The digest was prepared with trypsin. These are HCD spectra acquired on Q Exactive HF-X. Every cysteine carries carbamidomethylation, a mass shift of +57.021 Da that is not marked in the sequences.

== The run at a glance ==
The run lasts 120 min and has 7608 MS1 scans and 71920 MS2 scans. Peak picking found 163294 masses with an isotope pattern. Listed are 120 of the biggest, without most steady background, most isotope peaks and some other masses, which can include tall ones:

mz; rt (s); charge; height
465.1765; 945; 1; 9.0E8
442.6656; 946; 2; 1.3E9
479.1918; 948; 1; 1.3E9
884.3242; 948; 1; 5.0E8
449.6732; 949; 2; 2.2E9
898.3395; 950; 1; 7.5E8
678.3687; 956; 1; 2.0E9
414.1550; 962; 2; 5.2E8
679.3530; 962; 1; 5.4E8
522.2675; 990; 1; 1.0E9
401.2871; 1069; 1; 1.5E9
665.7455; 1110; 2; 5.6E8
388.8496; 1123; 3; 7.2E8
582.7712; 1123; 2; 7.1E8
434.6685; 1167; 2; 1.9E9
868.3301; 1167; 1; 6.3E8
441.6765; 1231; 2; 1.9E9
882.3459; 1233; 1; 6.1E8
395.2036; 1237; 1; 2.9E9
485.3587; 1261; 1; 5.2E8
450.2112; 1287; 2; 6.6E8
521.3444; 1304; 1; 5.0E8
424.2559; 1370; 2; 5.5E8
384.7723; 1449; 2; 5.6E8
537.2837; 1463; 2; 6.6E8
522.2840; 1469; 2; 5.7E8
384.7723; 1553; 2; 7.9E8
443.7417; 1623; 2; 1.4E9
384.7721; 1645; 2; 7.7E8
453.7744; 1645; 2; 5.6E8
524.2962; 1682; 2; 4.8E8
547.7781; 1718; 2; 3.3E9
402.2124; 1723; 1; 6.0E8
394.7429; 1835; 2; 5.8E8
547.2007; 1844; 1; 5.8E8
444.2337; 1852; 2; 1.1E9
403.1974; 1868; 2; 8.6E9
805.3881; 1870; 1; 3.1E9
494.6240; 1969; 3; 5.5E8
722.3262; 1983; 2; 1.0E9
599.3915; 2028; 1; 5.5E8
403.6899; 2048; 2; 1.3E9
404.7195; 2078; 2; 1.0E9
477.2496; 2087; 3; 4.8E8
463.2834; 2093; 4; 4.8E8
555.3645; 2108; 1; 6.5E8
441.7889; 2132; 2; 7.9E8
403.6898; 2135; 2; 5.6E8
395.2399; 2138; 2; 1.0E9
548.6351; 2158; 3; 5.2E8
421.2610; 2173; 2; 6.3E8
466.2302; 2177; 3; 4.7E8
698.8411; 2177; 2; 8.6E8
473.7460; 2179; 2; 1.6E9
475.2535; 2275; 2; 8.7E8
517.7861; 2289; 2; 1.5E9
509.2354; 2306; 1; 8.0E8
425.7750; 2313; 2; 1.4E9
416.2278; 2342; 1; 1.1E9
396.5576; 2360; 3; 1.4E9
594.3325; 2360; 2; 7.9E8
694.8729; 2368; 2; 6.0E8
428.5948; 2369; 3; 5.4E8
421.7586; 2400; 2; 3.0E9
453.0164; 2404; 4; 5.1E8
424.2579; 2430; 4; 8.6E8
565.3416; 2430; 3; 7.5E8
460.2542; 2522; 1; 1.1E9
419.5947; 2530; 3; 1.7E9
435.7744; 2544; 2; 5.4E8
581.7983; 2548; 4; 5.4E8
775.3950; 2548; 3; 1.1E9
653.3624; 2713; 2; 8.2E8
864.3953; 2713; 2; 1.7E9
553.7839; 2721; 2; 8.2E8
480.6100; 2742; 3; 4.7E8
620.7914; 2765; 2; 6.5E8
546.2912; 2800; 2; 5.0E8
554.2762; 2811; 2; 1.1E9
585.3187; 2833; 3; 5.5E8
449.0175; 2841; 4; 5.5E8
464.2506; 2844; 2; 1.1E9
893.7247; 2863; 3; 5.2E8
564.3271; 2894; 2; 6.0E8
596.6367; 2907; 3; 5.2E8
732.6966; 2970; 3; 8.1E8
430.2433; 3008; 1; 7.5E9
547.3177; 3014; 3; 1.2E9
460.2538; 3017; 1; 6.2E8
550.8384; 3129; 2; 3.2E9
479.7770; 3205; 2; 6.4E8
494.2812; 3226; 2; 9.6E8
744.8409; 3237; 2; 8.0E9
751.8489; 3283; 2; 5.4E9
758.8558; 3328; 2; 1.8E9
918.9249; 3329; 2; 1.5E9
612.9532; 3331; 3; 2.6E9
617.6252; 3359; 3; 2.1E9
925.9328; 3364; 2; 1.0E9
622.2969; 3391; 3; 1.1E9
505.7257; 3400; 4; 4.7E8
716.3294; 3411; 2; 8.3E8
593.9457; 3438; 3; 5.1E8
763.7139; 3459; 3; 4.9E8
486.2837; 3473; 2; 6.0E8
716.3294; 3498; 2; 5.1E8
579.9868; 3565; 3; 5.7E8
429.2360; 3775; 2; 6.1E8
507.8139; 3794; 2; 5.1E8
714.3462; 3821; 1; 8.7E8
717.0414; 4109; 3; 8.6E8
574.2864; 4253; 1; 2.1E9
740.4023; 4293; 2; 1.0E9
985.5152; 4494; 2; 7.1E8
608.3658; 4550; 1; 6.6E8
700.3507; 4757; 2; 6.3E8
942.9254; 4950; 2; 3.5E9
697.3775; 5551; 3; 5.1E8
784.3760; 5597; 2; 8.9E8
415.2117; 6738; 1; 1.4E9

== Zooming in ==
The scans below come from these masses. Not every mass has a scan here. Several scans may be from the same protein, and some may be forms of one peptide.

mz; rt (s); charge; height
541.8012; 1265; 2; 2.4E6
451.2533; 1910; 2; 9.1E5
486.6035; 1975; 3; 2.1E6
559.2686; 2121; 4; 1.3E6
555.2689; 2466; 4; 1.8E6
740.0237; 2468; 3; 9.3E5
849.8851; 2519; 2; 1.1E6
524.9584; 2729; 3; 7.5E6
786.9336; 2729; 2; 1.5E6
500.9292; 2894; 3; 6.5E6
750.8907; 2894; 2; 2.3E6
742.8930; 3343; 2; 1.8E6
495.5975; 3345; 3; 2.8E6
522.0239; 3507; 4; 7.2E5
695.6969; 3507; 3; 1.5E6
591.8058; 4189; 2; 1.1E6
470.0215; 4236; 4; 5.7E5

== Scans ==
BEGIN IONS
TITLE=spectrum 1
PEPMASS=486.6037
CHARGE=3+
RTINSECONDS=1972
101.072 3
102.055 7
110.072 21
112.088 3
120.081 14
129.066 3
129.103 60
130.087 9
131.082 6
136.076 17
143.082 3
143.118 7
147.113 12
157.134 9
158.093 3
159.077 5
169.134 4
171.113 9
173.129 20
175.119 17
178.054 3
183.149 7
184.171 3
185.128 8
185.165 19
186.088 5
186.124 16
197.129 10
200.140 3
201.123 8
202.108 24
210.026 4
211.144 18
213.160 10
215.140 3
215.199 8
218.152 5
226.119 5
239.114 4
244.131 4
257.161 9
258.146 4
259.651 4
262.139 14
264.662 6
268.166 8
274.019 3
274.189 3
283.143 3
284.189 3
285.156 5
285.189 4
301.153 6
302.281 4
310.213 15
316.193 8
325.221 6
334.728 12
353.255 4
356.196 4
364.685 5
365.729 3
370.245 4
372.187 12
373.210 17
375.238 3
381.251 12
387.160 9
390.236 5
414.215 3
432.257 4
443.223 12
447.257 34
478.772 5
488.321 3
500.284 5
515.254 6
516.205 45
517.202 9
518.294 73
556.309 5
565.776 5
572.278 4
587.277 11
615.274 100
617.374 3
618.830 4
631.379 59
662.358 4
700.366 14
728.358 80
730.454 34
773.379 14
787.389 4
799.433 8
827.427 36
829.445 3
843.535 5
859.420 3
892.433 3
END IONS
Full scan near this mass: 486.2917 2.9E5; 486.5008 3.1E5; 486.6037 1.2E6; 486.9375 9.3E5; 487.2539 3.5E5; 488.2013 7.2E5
Candidates, best first:
1. RDDEVIVIAGKDK, 99%
Interpreted peaks: 615.27 = b5; 728.36 = b6; 518.29 = y5; 129.10 = y1-H2O; 631.38 = y6; 516.21 = b4; 827.43 = b7; 447.26 = y4; 730.45 = y7; 185.17 = int. VI-CO; 373.21 = y3-NH3; 186.12 = int. GK; 700.37 = a6; 262.14 = y2; 147.11 = y1; 372.19 = int. AGKD; 587.28 = a5; 213.16 = int. VI; 387.16 = b3; 157.13 = int. IA-CO; 130.09 = y1-NH3; 185.13 = int. IA; 799.43 = a7; 316.19 = y6^2; 102.06 = imm. E; 301.15 = int. GKD; 364.69 = b6^2; 500.28 = y5-H2O; 843.54 = y8; 390.24 = y3; 259.65 = y5^2; 244.13 = y2-H2O; 370.25 = int. IAGK; 365.73 = y7^2; 112.09 = imm. R-NH3; 414.22 = b7^2
Further peaks fit a co-eluting peptide: GAKGEISAVTHFM(+15.99)TAAHAK/4 at m/z 486.50, with 129.07 = b2; 218.15 = y2; 257.16 = b3; 443.22 = b5; 556.31 = b6; 892.43 = y8

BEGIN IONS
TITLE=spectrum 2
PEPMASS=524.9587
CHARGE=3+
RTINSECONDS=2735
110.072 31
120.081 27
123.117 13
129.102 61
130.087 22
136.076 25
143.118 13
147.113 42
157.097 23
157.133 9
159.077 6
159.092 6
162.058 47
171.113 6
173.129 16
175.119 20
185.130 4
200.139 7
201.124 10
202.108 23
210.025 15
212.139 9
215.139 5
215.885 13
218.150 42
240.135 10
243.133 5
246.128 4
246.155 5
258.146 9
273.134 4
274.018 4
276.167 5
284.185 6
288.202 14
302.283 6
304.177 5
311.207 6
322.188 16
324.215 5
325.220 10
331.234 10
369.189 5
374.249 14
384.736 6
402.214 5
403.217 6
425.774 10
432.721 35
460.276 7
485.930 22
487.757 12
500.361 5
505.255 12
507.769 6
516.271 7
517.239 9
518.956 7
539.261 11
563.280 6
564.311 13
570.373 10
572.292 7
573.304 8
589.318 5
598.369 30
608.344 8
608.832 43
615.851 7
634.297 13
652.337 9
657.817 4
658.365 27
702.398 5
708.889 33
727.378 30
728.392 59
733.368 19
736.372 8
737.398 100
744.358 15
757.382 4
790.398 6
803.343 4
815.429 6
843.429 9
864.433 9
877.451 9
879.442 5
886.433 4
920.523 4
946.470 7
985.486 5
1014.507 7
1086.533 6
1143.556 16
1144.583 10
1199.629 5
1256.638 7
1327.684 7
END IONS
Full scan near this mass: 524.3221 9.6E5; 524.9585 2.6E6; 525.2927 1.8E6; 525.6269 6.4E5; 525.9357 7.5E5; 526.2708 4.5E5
Candidates, best first:
1. VGTVTREQLEEIAK, 99%
Interpreted peaks: 737.40 = y13^2; 129.10 = a2; 728.39 = y13-H2O^2; 608.83 = y10^2; 218.15 = y2; 147.11 = y1; 708.89 = y12^2; 658.37 = y11^2; 157.10 = b2; 130.09 = y1-NH3; 201.12 = y2-NH3; 240.14 = b3-H2O; 331.23 = y3; 258.15 = b3; 200.14 = y2-H2O; 518.96 = precursor-H2O^3; 572.29 = y5-NH3; 460.28 = y4; 702.40 = y6; 589.32 = y5; 1199.63 = y10-NH3

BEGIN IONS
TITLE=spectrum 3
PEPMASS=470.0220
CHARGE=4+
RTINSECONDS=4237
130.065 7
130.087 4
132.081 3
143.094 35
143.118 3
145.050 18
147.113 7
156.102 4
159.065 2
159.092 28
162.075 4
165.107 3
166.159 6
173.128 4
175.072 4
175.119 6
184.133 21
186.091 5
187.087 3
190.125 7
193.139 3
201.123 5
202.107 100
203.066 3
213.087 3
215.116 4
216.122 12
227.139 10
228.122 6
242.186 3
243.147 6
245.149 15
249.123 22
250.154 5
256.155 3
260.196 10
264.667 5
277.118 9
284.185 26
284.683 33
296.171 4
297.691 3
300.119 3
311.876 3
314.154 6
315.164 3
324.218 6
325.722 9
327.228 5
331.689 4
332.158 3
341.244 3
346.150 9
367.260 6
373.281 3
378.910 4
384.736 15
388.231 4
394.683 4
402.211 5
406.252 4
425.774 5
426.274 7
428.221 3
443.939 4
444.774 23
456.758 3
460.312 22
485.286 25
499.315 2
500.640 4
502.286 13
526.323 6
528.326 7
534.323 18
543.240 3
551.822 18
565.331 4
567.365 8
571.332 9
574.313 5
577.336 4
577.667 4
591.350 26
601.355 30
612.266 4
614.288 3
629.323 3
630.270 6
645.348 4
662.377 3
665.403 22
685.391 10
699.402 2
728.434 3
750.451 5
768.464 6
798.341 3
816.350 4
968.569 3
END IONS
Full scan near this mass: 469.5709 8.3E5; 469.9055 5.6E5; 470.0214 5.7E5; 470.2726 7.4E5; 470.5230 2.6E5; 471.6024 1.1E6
Candidates, best first:
1. WFIKSLQSR(+14.02)NETLLK, 25%
Interpreted peaks: 159.09 = imm. W; 551.82 = y9^2; 260.20 = y2; 147.11 = y1; 577.67 = b14^3; 388.23 = b6^2; 130.09 = y1-NH3; 331.69 = b5^2; 645.35 = b5-NH3; 373.28 = y3; 662.38 = b5; 242.19 = y2-H2O; 699.40 = y6-H2O

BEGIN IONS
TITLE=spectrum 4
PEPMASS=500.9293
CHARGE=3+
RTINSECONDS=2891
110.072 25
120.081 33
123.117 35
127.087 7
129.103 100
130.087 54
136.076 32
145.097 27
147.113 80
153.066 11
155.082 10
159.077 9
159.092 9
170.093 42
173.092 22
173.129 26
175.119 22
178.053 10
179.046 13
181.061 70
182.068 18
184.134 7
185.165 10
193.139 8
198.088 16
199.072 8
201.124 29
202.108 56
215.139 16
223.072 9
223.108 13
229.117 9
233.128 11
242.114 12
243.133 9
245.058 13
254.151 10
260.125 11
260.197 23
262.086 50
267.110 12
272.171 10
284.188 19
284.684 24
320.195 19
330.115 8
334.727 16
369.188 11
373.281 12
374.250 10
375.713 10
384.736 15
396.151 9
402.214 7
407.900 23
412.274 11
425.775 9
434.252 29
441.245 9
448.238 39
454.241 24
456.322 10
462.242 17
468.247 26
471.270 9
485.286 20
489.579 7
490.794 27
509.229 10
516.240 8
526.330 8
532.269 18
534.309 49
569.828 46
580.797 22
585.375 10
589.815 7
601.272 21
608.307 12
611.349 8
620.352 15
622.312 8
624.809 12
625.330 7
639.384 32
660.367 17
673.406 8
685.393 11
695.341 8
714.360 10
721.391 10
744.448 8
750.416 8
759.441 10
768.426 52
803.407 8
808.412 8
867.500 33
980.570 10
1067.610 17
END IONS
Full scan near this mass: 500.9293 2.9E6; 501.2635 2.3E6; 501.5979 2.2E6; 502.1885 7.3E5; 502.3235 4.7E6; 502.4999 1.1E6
Candidates, best first:
1. NM(+15.99)TASLVEHELIK, 99%
Interpreted peaks: 129.10 = y1-H2O; 147.11 = y1; 130.09 = y1-NH3; 768.43 = y6; 262.09 = b2; 534.31 = y9^2; 569.83 = y10^2; 867.50 = y7; 639.38 = y5; 434.25 = y7^2; 490.79 = y8^2; 110.07 = imm. H; 260.20 = y2; 320.20 = y5^2; 1067.61 = y9; 198.09 = b2-CH4SO; 620.35 = y11^2; 245.06 = b2-NH3; 242.11 = int. TAS-H2O; 373.28 = y3; 260.13 = int. TAS; 375.71 = y6-H2O^2; 980.57 = y8; 396.15 = int. EHE; 750.42 = y6-H2O; 611.35 = y11-H2O^2

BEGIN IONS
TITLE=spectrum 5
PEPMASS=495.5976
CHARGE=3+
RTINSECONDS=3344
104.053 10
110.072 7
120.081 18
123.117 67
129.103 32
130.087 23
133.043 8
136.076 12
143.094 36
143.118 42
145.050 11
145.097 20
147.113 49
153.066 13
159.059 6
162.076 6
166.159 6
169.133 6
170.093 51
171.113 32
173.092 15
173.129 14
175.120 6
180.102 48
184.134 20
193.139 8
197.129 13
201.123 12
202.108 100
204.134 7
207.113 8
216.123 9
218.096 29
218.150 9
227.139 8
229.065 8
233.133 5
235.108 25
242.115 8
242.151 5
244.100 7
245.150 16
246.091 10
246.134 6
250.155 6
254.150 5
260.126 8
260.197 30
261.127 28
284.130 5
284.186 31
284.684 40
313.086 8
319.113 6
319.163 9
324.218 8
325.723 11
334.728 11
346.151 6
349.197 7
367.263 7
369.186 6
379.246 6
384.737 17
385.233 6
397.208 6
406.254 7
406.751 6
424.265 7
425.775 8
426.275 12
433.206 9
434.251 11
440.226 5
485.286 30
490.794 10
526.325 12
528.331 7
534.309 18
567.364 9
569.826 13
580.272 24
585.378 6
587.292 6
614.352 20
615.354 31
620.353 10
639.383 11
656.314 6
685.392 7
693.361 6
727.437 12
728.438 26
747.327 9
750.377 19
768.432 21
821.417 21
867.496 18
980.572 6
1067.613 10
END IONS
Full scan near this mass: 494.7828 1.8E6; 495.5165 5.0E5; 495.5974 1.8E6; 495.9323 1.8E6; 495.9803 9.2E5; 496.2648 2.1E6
Relative to scan 4, this peptide measures about 16.00 Da lighter. Shared peaks include scan 4's y7, y7^2, y8, y8^2, y9, y9^2, y10^2 and y11^2. Shifted by that mass: scan 4's b2 to 246.09.
Candidates, best first:
1. NMTASLVEHELIK, 99%
Interpreted peaks: 147.11 = y1; 129.10 = y1-H2O; 260.20 = y2; 218.10 = a2; 130.09 = y1-NH3; 768.43 = y6; 534.31 = y9^2; 867.50 = y7; 569.83 = y10^2; 434.25 = y7^2; 639.38 = y5; 1067.61 = y9; 104.05 = imm. M; 490.79 = y8^2; 620.35 = y11^2; 246.09 = b2; 229.07 = b2-NH3; 110.07 = imm. H; 980.57 = y8

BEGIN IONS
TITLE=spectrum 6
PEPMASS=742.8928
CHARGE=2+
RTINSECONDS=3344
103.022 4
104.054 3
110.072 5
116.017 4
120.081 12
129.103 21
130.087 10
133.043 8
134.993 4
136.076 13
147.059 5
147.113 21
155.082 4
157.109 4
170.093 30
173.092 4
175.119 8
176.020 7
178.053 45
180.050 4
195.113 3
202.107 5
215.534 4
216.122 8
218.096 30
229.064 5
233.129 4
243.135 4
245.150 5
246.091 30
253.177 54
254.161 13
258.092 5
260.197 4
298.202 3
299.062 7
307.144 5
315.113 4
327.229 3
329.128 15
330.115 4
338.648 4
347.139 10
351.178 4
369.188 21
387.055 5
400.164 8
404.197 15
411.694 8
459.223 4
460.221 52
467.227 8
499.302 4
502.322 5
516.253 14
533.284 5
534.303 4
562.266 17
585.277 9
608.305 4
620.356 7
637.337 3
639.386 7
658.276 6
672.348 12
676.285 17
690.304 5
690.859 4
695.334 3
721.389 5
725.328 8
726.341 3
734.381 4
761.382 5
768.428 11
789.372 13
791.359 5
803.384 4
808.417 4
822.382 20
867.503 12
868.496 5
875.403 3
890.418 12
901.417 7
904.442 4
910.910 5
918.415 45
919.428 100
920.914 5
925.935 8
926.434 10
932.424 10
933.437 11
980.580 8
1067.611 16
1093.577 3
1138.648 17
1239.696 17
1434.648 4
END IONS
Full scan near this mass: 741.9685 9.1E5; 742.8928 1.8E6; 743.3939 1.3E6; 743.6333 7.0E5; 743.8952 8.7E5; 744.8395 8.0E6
The same neutral mass as scan 5, in a different charge state and at about the same time. Recurring here: scan 5's b2, y1, y2, y5, y6, y8, y9 and y11^2.
Candidates, best first:
1. NMTASLVEHELIK, 99%
Interpreted peaks: 246.09 = b2; 218.10 = a2; 147.11 = y1; 129.10 = y1-H2O; 1239.70 = y11; 1138.65 = y10; 1067.61 = y9; 329.13 = b3-H2O; 768.43 = y6; 130.09 = y1-NH3; 347.14 = b3; 980.58 = y8; 400.16 = b4-H2O; 639.39 = y5; 620.36 = y11^2; 110.07 = imm. H; 229.06 = b2-NH3; 502.32 = y4; 260.20 = y2; 734.38 = precursor-NH3^2; 330.12 = b3-NH3; 104.05 = imm. M

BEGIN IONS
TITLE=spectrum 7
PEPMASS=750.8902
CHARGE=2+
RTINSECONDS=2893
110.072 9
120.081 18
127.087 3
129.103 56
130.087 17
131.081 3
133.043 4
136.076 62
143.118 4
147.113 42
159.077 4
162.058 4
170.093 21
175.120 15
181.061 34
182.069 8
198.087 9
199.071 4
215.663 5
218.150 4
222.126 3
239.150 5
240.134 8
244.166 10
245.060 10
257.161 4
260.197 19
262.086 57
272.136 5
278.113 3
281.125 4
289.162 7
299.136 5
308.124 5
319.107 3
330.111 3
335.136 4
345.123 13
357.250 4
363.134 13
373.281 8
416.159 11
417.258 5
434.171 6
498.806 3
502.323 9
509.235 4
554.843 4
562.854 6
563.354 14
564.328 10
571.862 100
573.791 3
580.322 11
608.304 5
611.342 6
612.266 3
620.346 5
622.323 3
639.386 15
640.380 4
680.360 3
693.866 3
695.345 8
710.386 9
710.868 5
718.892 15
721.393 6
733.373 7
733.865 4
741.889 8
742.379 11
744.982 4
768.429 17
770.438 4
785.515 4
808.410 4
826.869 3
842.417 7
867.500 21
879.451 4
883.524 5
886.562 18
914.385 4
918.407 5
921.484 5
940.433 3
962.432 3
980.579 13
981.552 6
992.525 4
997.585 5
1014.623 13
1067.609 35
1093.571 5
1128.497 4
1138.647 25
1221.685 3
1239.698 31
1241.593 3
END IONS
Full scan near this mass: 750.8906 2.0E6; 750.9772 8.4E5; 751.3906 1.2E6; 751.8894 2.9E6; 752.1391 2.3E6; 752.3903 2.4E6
The same neutral mass as scan 4, at another charge and at about the same time. Recurring here: scan 4's y2, y3, y5, y6, y7, y8, y9 and y11^2.
Candidates, best first:
1. NM(+15.99)TASLVEHELIK, 99%
Interpreted peaks: 262.09 = b2; 129.10 = y1-H2O; 147.11 = y1; 1067.61 = y9; 1239.70 = y11; 1138.65 = y10; 867.50 = y7; 260.20 = y2; 768.43 = y6; 130.09 = y1-NH3; 718.89 = precursor-CH4SO^2; 639.39 = y5; 363.13 = b3; 345.12 = b3-H2O; 980.58 = y8; 416.16 = b4-H2O; 742.38 = precursor-NH3^2; 245.06 = b2-NH3; 198.09 = b2-CH4SO; 502.32 = y4; 110.07 = imm. H; 373.28 = y3; 741.89 = precursor-H2O^2; 611.34 = y11-H2O^2; 434.17 = b4; 299.14 = b3-CH4SO; 620.35 = y11^2; 1128.50 = b10; 335.14 = a3; 509.24 = int. EHEL; 1241.59 = b11; 693.87 = y12^2; 1221.69 = y11-H2O

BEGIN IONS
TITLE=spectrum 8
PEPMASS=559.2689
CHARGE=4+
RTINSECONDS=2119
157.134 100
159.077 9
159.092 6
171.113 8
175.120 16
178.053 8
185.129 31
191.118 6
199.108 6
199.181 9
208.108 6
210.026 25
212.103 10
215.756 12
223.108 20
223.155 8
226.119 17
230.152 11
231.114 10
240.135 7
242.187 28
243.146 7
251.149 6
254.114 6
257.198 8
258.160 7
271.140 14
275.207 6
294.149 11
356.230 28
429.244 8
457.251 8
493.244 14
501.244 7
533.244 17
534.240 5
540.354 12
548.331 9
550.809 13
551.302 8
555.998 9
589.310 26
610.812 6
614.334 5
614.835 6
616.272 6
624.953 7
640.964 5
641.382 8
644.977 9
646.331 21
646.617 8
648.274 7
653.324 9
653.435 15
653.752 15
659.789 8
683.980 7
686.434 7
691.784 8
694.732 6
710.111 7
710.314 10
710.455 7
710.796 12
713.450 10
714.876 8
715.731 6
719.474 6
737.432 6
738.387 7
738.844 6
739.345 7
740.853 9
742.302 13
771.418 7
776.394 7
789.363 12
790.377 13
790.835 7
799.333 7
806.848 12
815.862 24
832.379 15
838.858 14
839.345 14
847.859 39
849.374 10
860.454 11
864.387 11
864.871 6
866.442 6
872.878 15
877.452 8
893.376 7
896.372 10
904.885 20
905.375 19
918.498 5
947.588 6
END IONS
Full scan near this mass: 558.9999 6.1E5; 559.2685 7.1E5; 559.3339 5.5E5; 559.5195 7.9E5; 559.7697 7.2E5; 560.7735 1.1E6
Candidates, best first:
1. AIIKNPNTSDDDRWDAQM(+15.99)K, 99%
Interpreted peaks: 157.13 = a2; 847.86 = y14^2; 185.13 = b2; 356.23 = int. IKN; 815.86 = y14-CH4SO^2; 904.89 = y15^2; 533.24 = y8^2; 872.88 = y15-CH4SO^2; 839.35 = y14-NH3^2; 493.24 = y4; 838.86 = y14-H2O^2; 742.30 = y12^2; 540.35 = b5; 294.15 = y2; 230.15 = y2-CH4SO; 896.37 = y15-NH3^2; 710.31 = y12-CH4SO^2; 691.78 = y11^2; 429.24 = y4-CH4SO; 659.79 = y11-CH4SO^2; 501.24 = y8-CH4SO^2; 648.27 = y10^2; 799.33 = y13^2; 683.98 = y17^3; 159.09 = imm. W; 616.27 = y10-CH4SO^2

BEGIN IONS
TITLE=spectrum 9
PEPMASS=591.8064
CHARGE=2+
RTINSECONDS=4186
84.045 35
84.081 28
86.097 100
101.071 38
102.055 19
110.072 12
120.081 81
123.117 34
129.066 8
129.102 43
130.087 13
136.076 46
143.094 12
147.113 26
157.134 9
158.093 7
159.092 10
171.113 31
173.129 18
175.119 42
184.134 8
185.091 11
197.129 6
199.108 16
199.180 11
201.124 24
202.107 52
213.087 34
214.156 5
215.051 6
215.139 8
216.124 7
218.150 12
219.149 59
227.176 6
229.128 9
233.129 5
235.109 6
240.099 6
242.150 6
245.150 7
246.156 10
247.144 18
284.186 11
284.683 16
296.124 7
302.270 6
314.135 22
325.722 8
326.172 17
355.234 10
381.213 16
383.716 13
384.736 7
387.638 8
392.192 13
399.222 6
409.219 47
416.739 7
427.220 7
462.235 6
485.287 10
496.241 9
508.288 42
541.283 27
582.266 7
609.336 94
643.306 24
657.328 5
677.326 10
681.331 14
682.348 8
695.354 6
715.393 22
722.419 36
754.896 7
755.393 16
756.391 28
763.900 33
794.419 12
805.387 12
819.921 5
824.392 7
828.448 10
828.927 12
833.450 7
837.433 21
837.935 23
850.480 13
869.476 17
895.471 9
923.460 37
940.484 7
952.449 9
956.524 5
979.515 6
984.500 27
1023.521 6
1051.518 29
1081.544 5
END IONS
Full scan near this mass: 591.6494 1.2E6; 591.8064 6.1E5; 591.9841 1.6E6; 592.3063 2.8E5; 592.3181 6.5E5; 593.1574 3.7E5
Candidates, best first:
1. TPDLLFDYAK, 99%
Interpreted peaks: 86.10 = imm. L/I; 120.08 = imm. F; 136.08 = imm. Y; 129.10 = y1-H2O; 171.11 = a2; 756.39 = y6; 84.08 = imm. K-NH3; 541.28 = y9^2; 984.50 = y8; 147.11 = y1; 201.12 = y2-NH3; 643.31 = y5; 314.14 = b3; 326.17 = int. PDL; 869.48 = y7; 381.21 = y3; 199.11 = b2; 130.09 = y1-NH3; 218.15 = y2; 496.24 = y4; 427.22 = b4; 296.12 = b3-H2O; 399.22 = a4; 1081.54 = y9
Further peaks fit a co-eluting peptide: VFYRDIEQLTVYAR/3 at m/z 591.65, with 175.12 = y1; 246.16 = y2; 247.14 = b2; 409.22 = y3; 508.29 = y4; 609.34 = y5; 681.33 = b5; 722.42 = y6; 794.42 = b6; 850.48 = y7; 923.46 = b7; 979.52 = y8; 1051.52 = b8

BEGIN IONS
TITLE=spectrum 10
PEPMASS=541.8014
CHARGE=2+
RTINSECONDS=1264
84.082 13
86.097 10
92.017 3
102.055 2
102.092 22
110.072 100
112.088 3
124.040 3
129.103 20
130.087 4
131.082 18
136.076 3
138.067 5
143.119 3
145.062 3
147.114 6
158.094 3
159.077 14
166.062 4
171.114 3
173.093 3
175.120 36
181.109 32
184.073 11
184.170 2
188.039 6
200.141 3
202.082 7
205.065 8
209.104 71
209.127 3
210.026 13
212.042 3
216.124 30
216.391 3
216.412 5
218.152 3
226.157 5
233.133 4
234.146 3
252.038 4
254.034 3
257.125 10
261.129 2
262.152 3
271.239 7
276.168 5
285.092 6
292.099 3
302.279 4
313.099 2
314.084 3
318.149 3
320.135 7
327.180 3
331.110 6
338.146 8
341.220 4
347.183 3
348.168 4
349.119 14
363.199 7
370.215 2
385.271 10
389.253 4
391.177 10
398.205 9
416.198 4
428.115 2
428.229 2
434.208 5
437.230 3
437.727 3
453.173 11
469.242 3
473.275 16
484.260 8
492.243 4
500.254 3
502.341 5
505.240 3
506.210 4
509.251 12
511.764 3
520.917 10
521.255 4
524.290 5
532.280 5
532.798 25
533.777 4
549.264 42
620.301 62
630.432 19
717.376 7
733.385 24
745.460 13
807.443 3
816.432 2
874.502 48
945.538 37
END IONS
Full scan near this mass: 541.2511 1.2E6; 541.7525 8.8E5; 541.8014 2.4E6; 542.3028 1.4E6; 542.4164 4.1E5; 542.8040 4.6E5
Candidates, best first:
1. HAEDKILTR, 75%
Interpreted peaks: 110.07 = imm. H; 209.10 = b2; 874.50 = y7; 945.54 = y8; 175.12 = y1; 181.11 = a2; 532.80 = precursor-H2O^2; 630.43 = y5; 473.28 = y8^2; 745.46 = y6; 84.08 = imm. K-NH3; 453.17 = b4; 86.10 = imm. L/I; 338.15 = b3; 320.14 = b3-H2O; 502.34 = y4; 276.17 = y2; 389.25 = y3; 112.09 = imm. R-NH3; 158.09 = y1-NH3; 807.44 = b7; 102.06 = imm. E
Further peaks fit a co-eluting peptide: GSGM(+15.99)IAGETSR/2 at m/z 541.25, with 145.06 = b2; 202.08 = b3; 262.15 = y2; 349.12 = b4; 363.20 = y3; 492.24 = y4; 549.26 = y5; 620.30 = y6; 733.39 = y7

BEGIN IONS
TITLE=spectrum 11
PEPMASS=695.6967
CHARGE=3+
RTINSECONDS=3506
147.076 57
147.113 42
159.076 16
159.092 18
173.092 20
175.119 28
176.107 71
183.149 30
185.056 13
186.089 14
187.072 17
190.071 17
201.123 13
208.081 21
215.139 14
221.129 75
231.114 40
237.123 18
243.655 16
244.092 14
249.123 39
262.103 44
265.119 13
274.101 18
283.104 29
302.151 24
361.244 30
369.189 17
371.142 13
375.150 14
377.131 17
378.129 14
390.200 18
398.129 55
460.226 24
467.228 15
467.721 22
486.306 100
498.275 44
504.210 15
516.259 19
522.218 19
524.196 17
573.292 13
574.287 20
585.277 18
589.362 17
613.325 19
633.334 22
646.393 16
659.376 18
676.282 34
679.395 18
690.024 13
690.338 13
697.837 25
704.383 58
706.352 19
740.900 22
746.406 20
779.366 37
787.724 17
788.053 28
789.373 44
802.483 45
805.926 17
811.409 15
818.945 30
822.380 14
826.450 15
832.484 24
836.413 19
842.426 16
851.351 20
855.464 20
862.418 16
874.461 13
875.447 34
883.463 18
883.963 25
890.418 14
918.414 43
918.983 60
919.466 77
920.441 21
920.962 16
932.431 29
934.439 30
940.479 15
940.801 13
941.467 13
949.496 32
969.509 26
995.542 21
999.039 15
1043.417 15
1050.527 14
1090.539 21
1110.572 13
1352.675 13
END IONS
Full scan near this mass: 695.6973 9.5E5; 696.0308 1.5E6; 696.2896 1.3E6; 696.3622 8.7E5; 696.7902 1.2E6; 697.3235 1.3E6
Candidates, best first:
1. FTAEGVKEIDYKDLDTLK, 99%
Interpreted peaks: 221.13 = a2; 918.98 = y16^2; 704.38 = y6; 498.28 = y8^2; 147.11 = y1; 231.11 = b2-H2O; 249.12 = b2; 361.24 = y3; 818.95 = y14^2; 969.51 = y17^2; 883.96 = y15^2+i; 302.15 = b3-H2O; 832.48 = y7; 740.90 = y12^2; 1090.54 = b10; 995.54 = y8; 522.22 = int. DYKD; 883.46 = y15^2; 589.36 = y5; 874.46 = y15-H2O^2; 1110.57 = y9; 690.02 = precursor-NH3^3

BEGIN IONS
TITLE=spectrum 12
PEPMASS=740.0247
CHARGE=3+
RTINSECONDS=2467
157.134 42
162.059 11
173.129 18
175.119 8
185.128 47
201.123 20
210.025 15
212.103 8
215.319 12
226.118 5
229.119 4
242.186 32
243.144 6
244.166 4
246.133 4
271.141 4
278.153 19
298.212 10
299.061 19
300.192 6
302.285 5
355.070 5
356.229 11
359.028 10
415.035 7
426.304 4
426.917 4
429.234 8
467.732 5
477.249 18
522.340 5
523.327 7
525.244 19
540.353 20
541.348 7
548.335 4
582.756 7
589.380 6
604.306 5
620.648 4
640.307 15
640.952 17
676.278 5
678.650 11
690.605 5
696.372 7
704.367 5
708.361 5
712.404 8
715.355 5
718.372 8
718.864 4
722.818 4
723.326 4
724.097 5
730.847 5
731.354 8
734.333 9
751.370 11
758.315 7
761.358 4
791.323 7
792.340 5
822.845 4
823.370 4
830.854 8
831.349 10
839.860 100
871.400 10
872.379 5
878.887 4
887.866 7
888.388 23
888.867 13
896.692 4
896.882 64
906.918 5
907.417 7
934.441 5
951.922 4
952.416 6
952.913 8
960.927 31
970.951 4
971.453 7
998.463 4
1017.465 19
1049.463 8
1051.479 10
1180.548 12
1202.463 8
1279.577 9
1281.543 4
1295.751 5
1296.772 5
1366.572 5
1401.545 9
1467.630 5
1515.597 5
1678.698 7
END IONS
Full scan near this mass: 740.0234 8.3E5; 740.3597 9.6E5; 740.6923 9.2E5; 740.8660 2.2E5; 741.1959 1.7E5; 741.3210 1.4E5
Compared with scan 8, the neutral mass is about 15.99 Da lighter. The peaks in common include that scan's b2 and b5. Shifted by that mass, divided by the ion's charge: that scan's y2 to 278.15, y4 to 477.25, y8^2 to 525.24, y13^2 to 791.32, y14^2 to 839.86.
Candidates, best first:
1. AIIKNPNTSDDDRWDAQMK, 99%
Interpreted peaks: 839.86 = y14^2; 896.88 = y15^2; 185.13 = b2; 157.13 = a2; 242.19 = int. IK; 960.93 = y16^2; 540.35 = b5; 1017.47 = y17^2; 278.15 = y2; 525.24 = y8^2; 477.25 = y4; 640.95 = y16^3; 678.65 = y17^3; 356.23 = int. IKN; 831.35 = y14-NH3^2; 871.40 = b15^2; 298.21 = b3; 734.33 = precursor-NH3^3; 1049.46 = y8; 830.85 = y14-H2O^2; 952.91 = y16-NH3^2+i; 212.10 = int. NP; 971.45 = b17^2+i; 791.32 = y13^2; 1678.70 = y14; 907.42 = b16^2+i; 523.33 = b5-NH3; 887.87 = y15-H2O^2; 582.76 = y9^2; 243.14 = int. KN; 952.42 = y16-NH3^2; 934.44 = y7; 522.34 = b5-H2O; 906.92 = b16^2; 467.73 = y7^2; 1366.57 = y11; 1467.63 = y12; 970.95 = b17^2; 426.30 = b4; 951.92 = y16-H2O^2

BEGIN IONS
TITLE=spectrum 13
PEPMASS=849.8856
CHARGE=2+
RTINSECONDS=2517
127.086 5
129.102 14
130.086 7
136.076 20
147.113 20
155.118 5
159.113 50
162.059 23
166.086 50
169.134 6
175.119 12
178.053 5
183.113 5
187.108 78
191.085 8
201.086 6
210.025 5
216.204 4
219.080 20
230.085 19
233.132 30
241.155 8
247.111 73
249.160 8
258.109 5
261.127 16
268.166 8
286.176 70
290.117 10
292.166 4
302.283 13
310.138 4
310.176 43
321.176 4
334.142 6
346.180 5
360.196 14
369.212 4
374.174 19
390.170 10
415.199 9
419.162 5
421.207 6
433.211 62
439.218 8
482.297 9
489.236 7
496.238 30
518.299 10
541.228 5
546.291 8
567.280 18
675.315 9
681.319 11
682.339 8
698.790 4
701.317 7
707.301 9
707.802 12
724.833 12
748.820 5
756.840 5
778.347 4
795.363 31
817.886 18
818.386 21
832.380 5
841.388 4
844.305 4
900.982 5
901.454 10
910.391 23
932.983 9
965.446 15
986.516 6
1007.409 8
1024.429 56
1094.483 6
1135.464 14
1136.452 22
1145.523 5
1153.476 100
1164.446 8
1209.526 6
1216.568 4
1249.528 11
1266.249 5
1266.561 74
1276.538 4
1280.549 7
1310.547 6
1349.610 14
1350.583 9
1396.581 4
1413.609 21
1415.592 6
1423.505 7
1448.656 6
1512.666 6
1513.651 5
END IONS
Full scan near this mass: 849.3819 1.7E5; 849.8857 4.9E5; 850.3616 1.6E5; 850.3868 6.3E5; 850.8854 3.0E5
Candidates, best first: unidentified

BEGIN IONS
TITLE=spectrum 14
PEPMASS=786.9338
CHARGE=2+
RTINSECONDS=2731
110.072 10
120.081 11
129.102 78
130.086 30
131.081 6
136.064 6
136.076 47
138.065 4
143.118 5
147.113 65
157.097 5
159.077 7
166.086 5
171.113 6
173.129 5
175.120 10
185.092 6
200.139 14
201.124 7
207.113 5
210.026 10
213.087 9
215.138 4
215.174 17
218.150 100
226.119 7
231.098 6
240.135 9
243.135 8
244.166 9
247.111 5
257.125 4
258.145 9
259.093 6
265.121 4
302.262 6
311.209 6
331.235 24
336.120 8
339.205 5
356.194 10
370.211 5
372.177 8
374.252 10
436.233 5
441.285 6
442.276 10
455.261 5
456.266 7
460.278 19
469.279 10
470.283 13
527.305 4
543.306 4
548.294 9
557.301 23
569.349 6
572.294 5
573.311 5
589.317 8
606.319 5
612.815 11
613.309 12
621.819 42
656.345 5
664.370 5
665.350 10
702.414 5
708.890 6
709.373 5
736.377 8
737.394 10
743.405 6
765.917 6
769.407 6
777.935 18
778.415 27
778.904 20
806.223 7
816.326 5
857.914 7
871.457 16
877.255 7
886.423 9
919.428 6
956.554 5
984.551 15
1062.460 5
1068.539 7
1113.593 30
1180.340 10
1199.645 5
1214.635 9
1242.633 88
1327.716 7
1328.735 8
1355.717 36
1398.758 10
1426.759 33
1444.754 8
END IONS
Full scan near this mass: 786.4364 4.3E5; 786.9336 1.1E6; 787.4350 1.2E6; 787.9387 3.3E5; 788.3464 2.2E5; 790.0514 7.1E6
The same neutral mass as scan 2, at another charge and at about the same time. Shared peaks include that scan's b3, y1, y2, y3, y4, y5, y12^2 and y13^2.
Candidates, best first:
1. VGTVTREQLEEIAK, 99%
Interpreted peaks: 218.15 = y2; 1242.63 = b11; 129.10 = a2; 147.11 = y1; 621.82 = b11^2; 1355.72 = b12; 1426.76 = b13; 130.09 = y1-NH3; 1113.59 = b10; 778.42 = precursor-NH3^2; 331.24 = y3; 557.30 = b10^2; 460.28 = y4; 777.94 = precursor-H2O^2; 871.46 = b8; 984.55 = b9; 200.14 = y2-H2O; 613.31 = b11-NH3^2; 612.82 = b11-H2O^2; 737.39 = y13^2; 1398.76 = y12-H2O; 1214.64 = a11; 258.15 = b3; 240.14 = b3-H2O; 548.29 = b10-H2O^2; 243.14 = int. LE; 589.32 = y5; 372.18 = int. LEE; 201.12 = y2-NH3; 1327.72 = a12; 159.08 = int. GT; 131.08 = int. GT-CO; 743.41 = b7; 231.10 = int. EE-CO; 259.09 = int. EE; 708.89 = y12^2; 956.55 = a9; 157.10 = b2; 436.23 = b8^2; 339.21 = b4-H2O; 572.29 = y5-NH3; 215.14 = int. LE-CO

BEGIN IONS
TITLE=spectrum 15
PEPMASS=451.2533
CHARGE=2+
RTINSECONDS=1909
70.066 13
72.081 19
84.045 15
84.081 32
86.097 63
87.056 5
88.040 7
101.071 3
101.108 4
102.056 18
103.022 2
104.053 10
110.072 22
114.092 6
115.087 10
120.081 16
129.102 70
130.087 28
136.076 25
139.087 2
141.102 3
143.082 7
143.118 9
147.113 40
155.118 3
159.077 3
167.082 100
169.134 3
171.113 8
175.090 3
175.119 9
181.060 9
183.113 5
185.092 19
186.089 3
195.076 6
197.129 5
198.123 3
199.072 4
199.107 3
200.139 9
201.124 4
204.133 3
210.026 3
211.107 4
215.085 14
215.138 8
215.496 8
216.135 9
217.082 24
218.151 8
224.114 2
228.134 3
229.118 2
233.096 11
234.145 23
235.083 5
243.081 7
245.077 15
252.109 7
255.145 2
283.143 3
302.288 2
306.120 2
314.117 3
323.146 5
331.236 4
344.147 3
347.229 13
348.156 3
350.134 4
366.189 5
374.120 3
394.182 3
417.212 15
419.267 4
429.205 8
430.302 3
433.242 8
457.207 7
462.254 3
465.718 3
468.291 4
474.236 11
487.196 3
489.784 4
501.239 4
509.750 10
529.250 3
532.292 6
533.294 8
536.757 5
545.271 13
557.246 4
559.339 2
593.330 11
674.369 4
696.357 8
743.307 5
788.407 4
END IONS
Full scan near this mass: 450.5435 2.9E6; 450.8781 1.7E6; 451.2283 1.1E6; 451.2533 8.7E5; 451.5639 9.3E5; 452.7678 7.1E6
Candidates, best first:
1. LNDEALVK, 75%
Interpreted peaks: 129.10 = y1-H2O; 86.10 = imm. L/I; 147.11 = y1; 84.08 = imm. K-NH3; 130.09 = y1-NH3; 72.08 = imm. V; 102.06 = imm. E; 84.05 = imm. E-H2O; 200.14 = a2; 88.04 = imm. D; 87.06 = imm. N; 788.41 = y7; 674.37 = y6; 101.11 = imm. K; 211.11 = b2-NH3; 430.30 = y4; 228.13 = b2; 559.34 = y5
Further peaks fit a co-eluting peptide: EMAANHYADLSK/3 at m/z 450.54, with 234.15 = y2; 347.23 = y3; 462.25 = y4; 533.29 = y5; 696.36 = y6

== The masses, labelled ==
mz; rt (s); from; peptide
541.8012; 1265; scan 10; HAEDKILTR (uncertain)
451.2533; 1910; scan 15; LNDEALVK (uncertain)
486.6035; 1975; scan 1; RDDEVIVIAGKDK
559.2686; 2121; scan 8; AIIKNPNTSDDDRWDAQM(+15.99)K
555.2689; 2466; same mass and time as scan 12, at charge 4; AIIKNPNTSDDDRWDAQMK
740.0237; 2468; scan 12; AIIKNPNTSDDDRWDAQMK
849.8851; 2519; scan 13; no label
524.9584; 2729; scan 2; VGTVTREQLEEIAK
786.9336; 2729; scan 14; VGTVTREQLEEIAK
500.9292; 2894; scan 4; NM(+15.99)TASLVEHELIK
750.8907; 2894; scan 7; NM(+15.99)TASLVEHELIK
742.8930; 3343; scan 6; NMTASLVEHELIK
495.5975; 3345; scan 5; NMTASLVEHELIK
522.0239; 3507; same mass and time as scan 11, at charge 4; FTAEGVKEIDYKDLDTLK
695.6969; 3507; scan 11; FTAEGVKEIDYKDLDTLK
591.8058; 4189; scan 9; TPDLLFDYAK
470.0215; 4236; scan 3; WFIKSLQSR(+14.02)NETLLK (only a guess)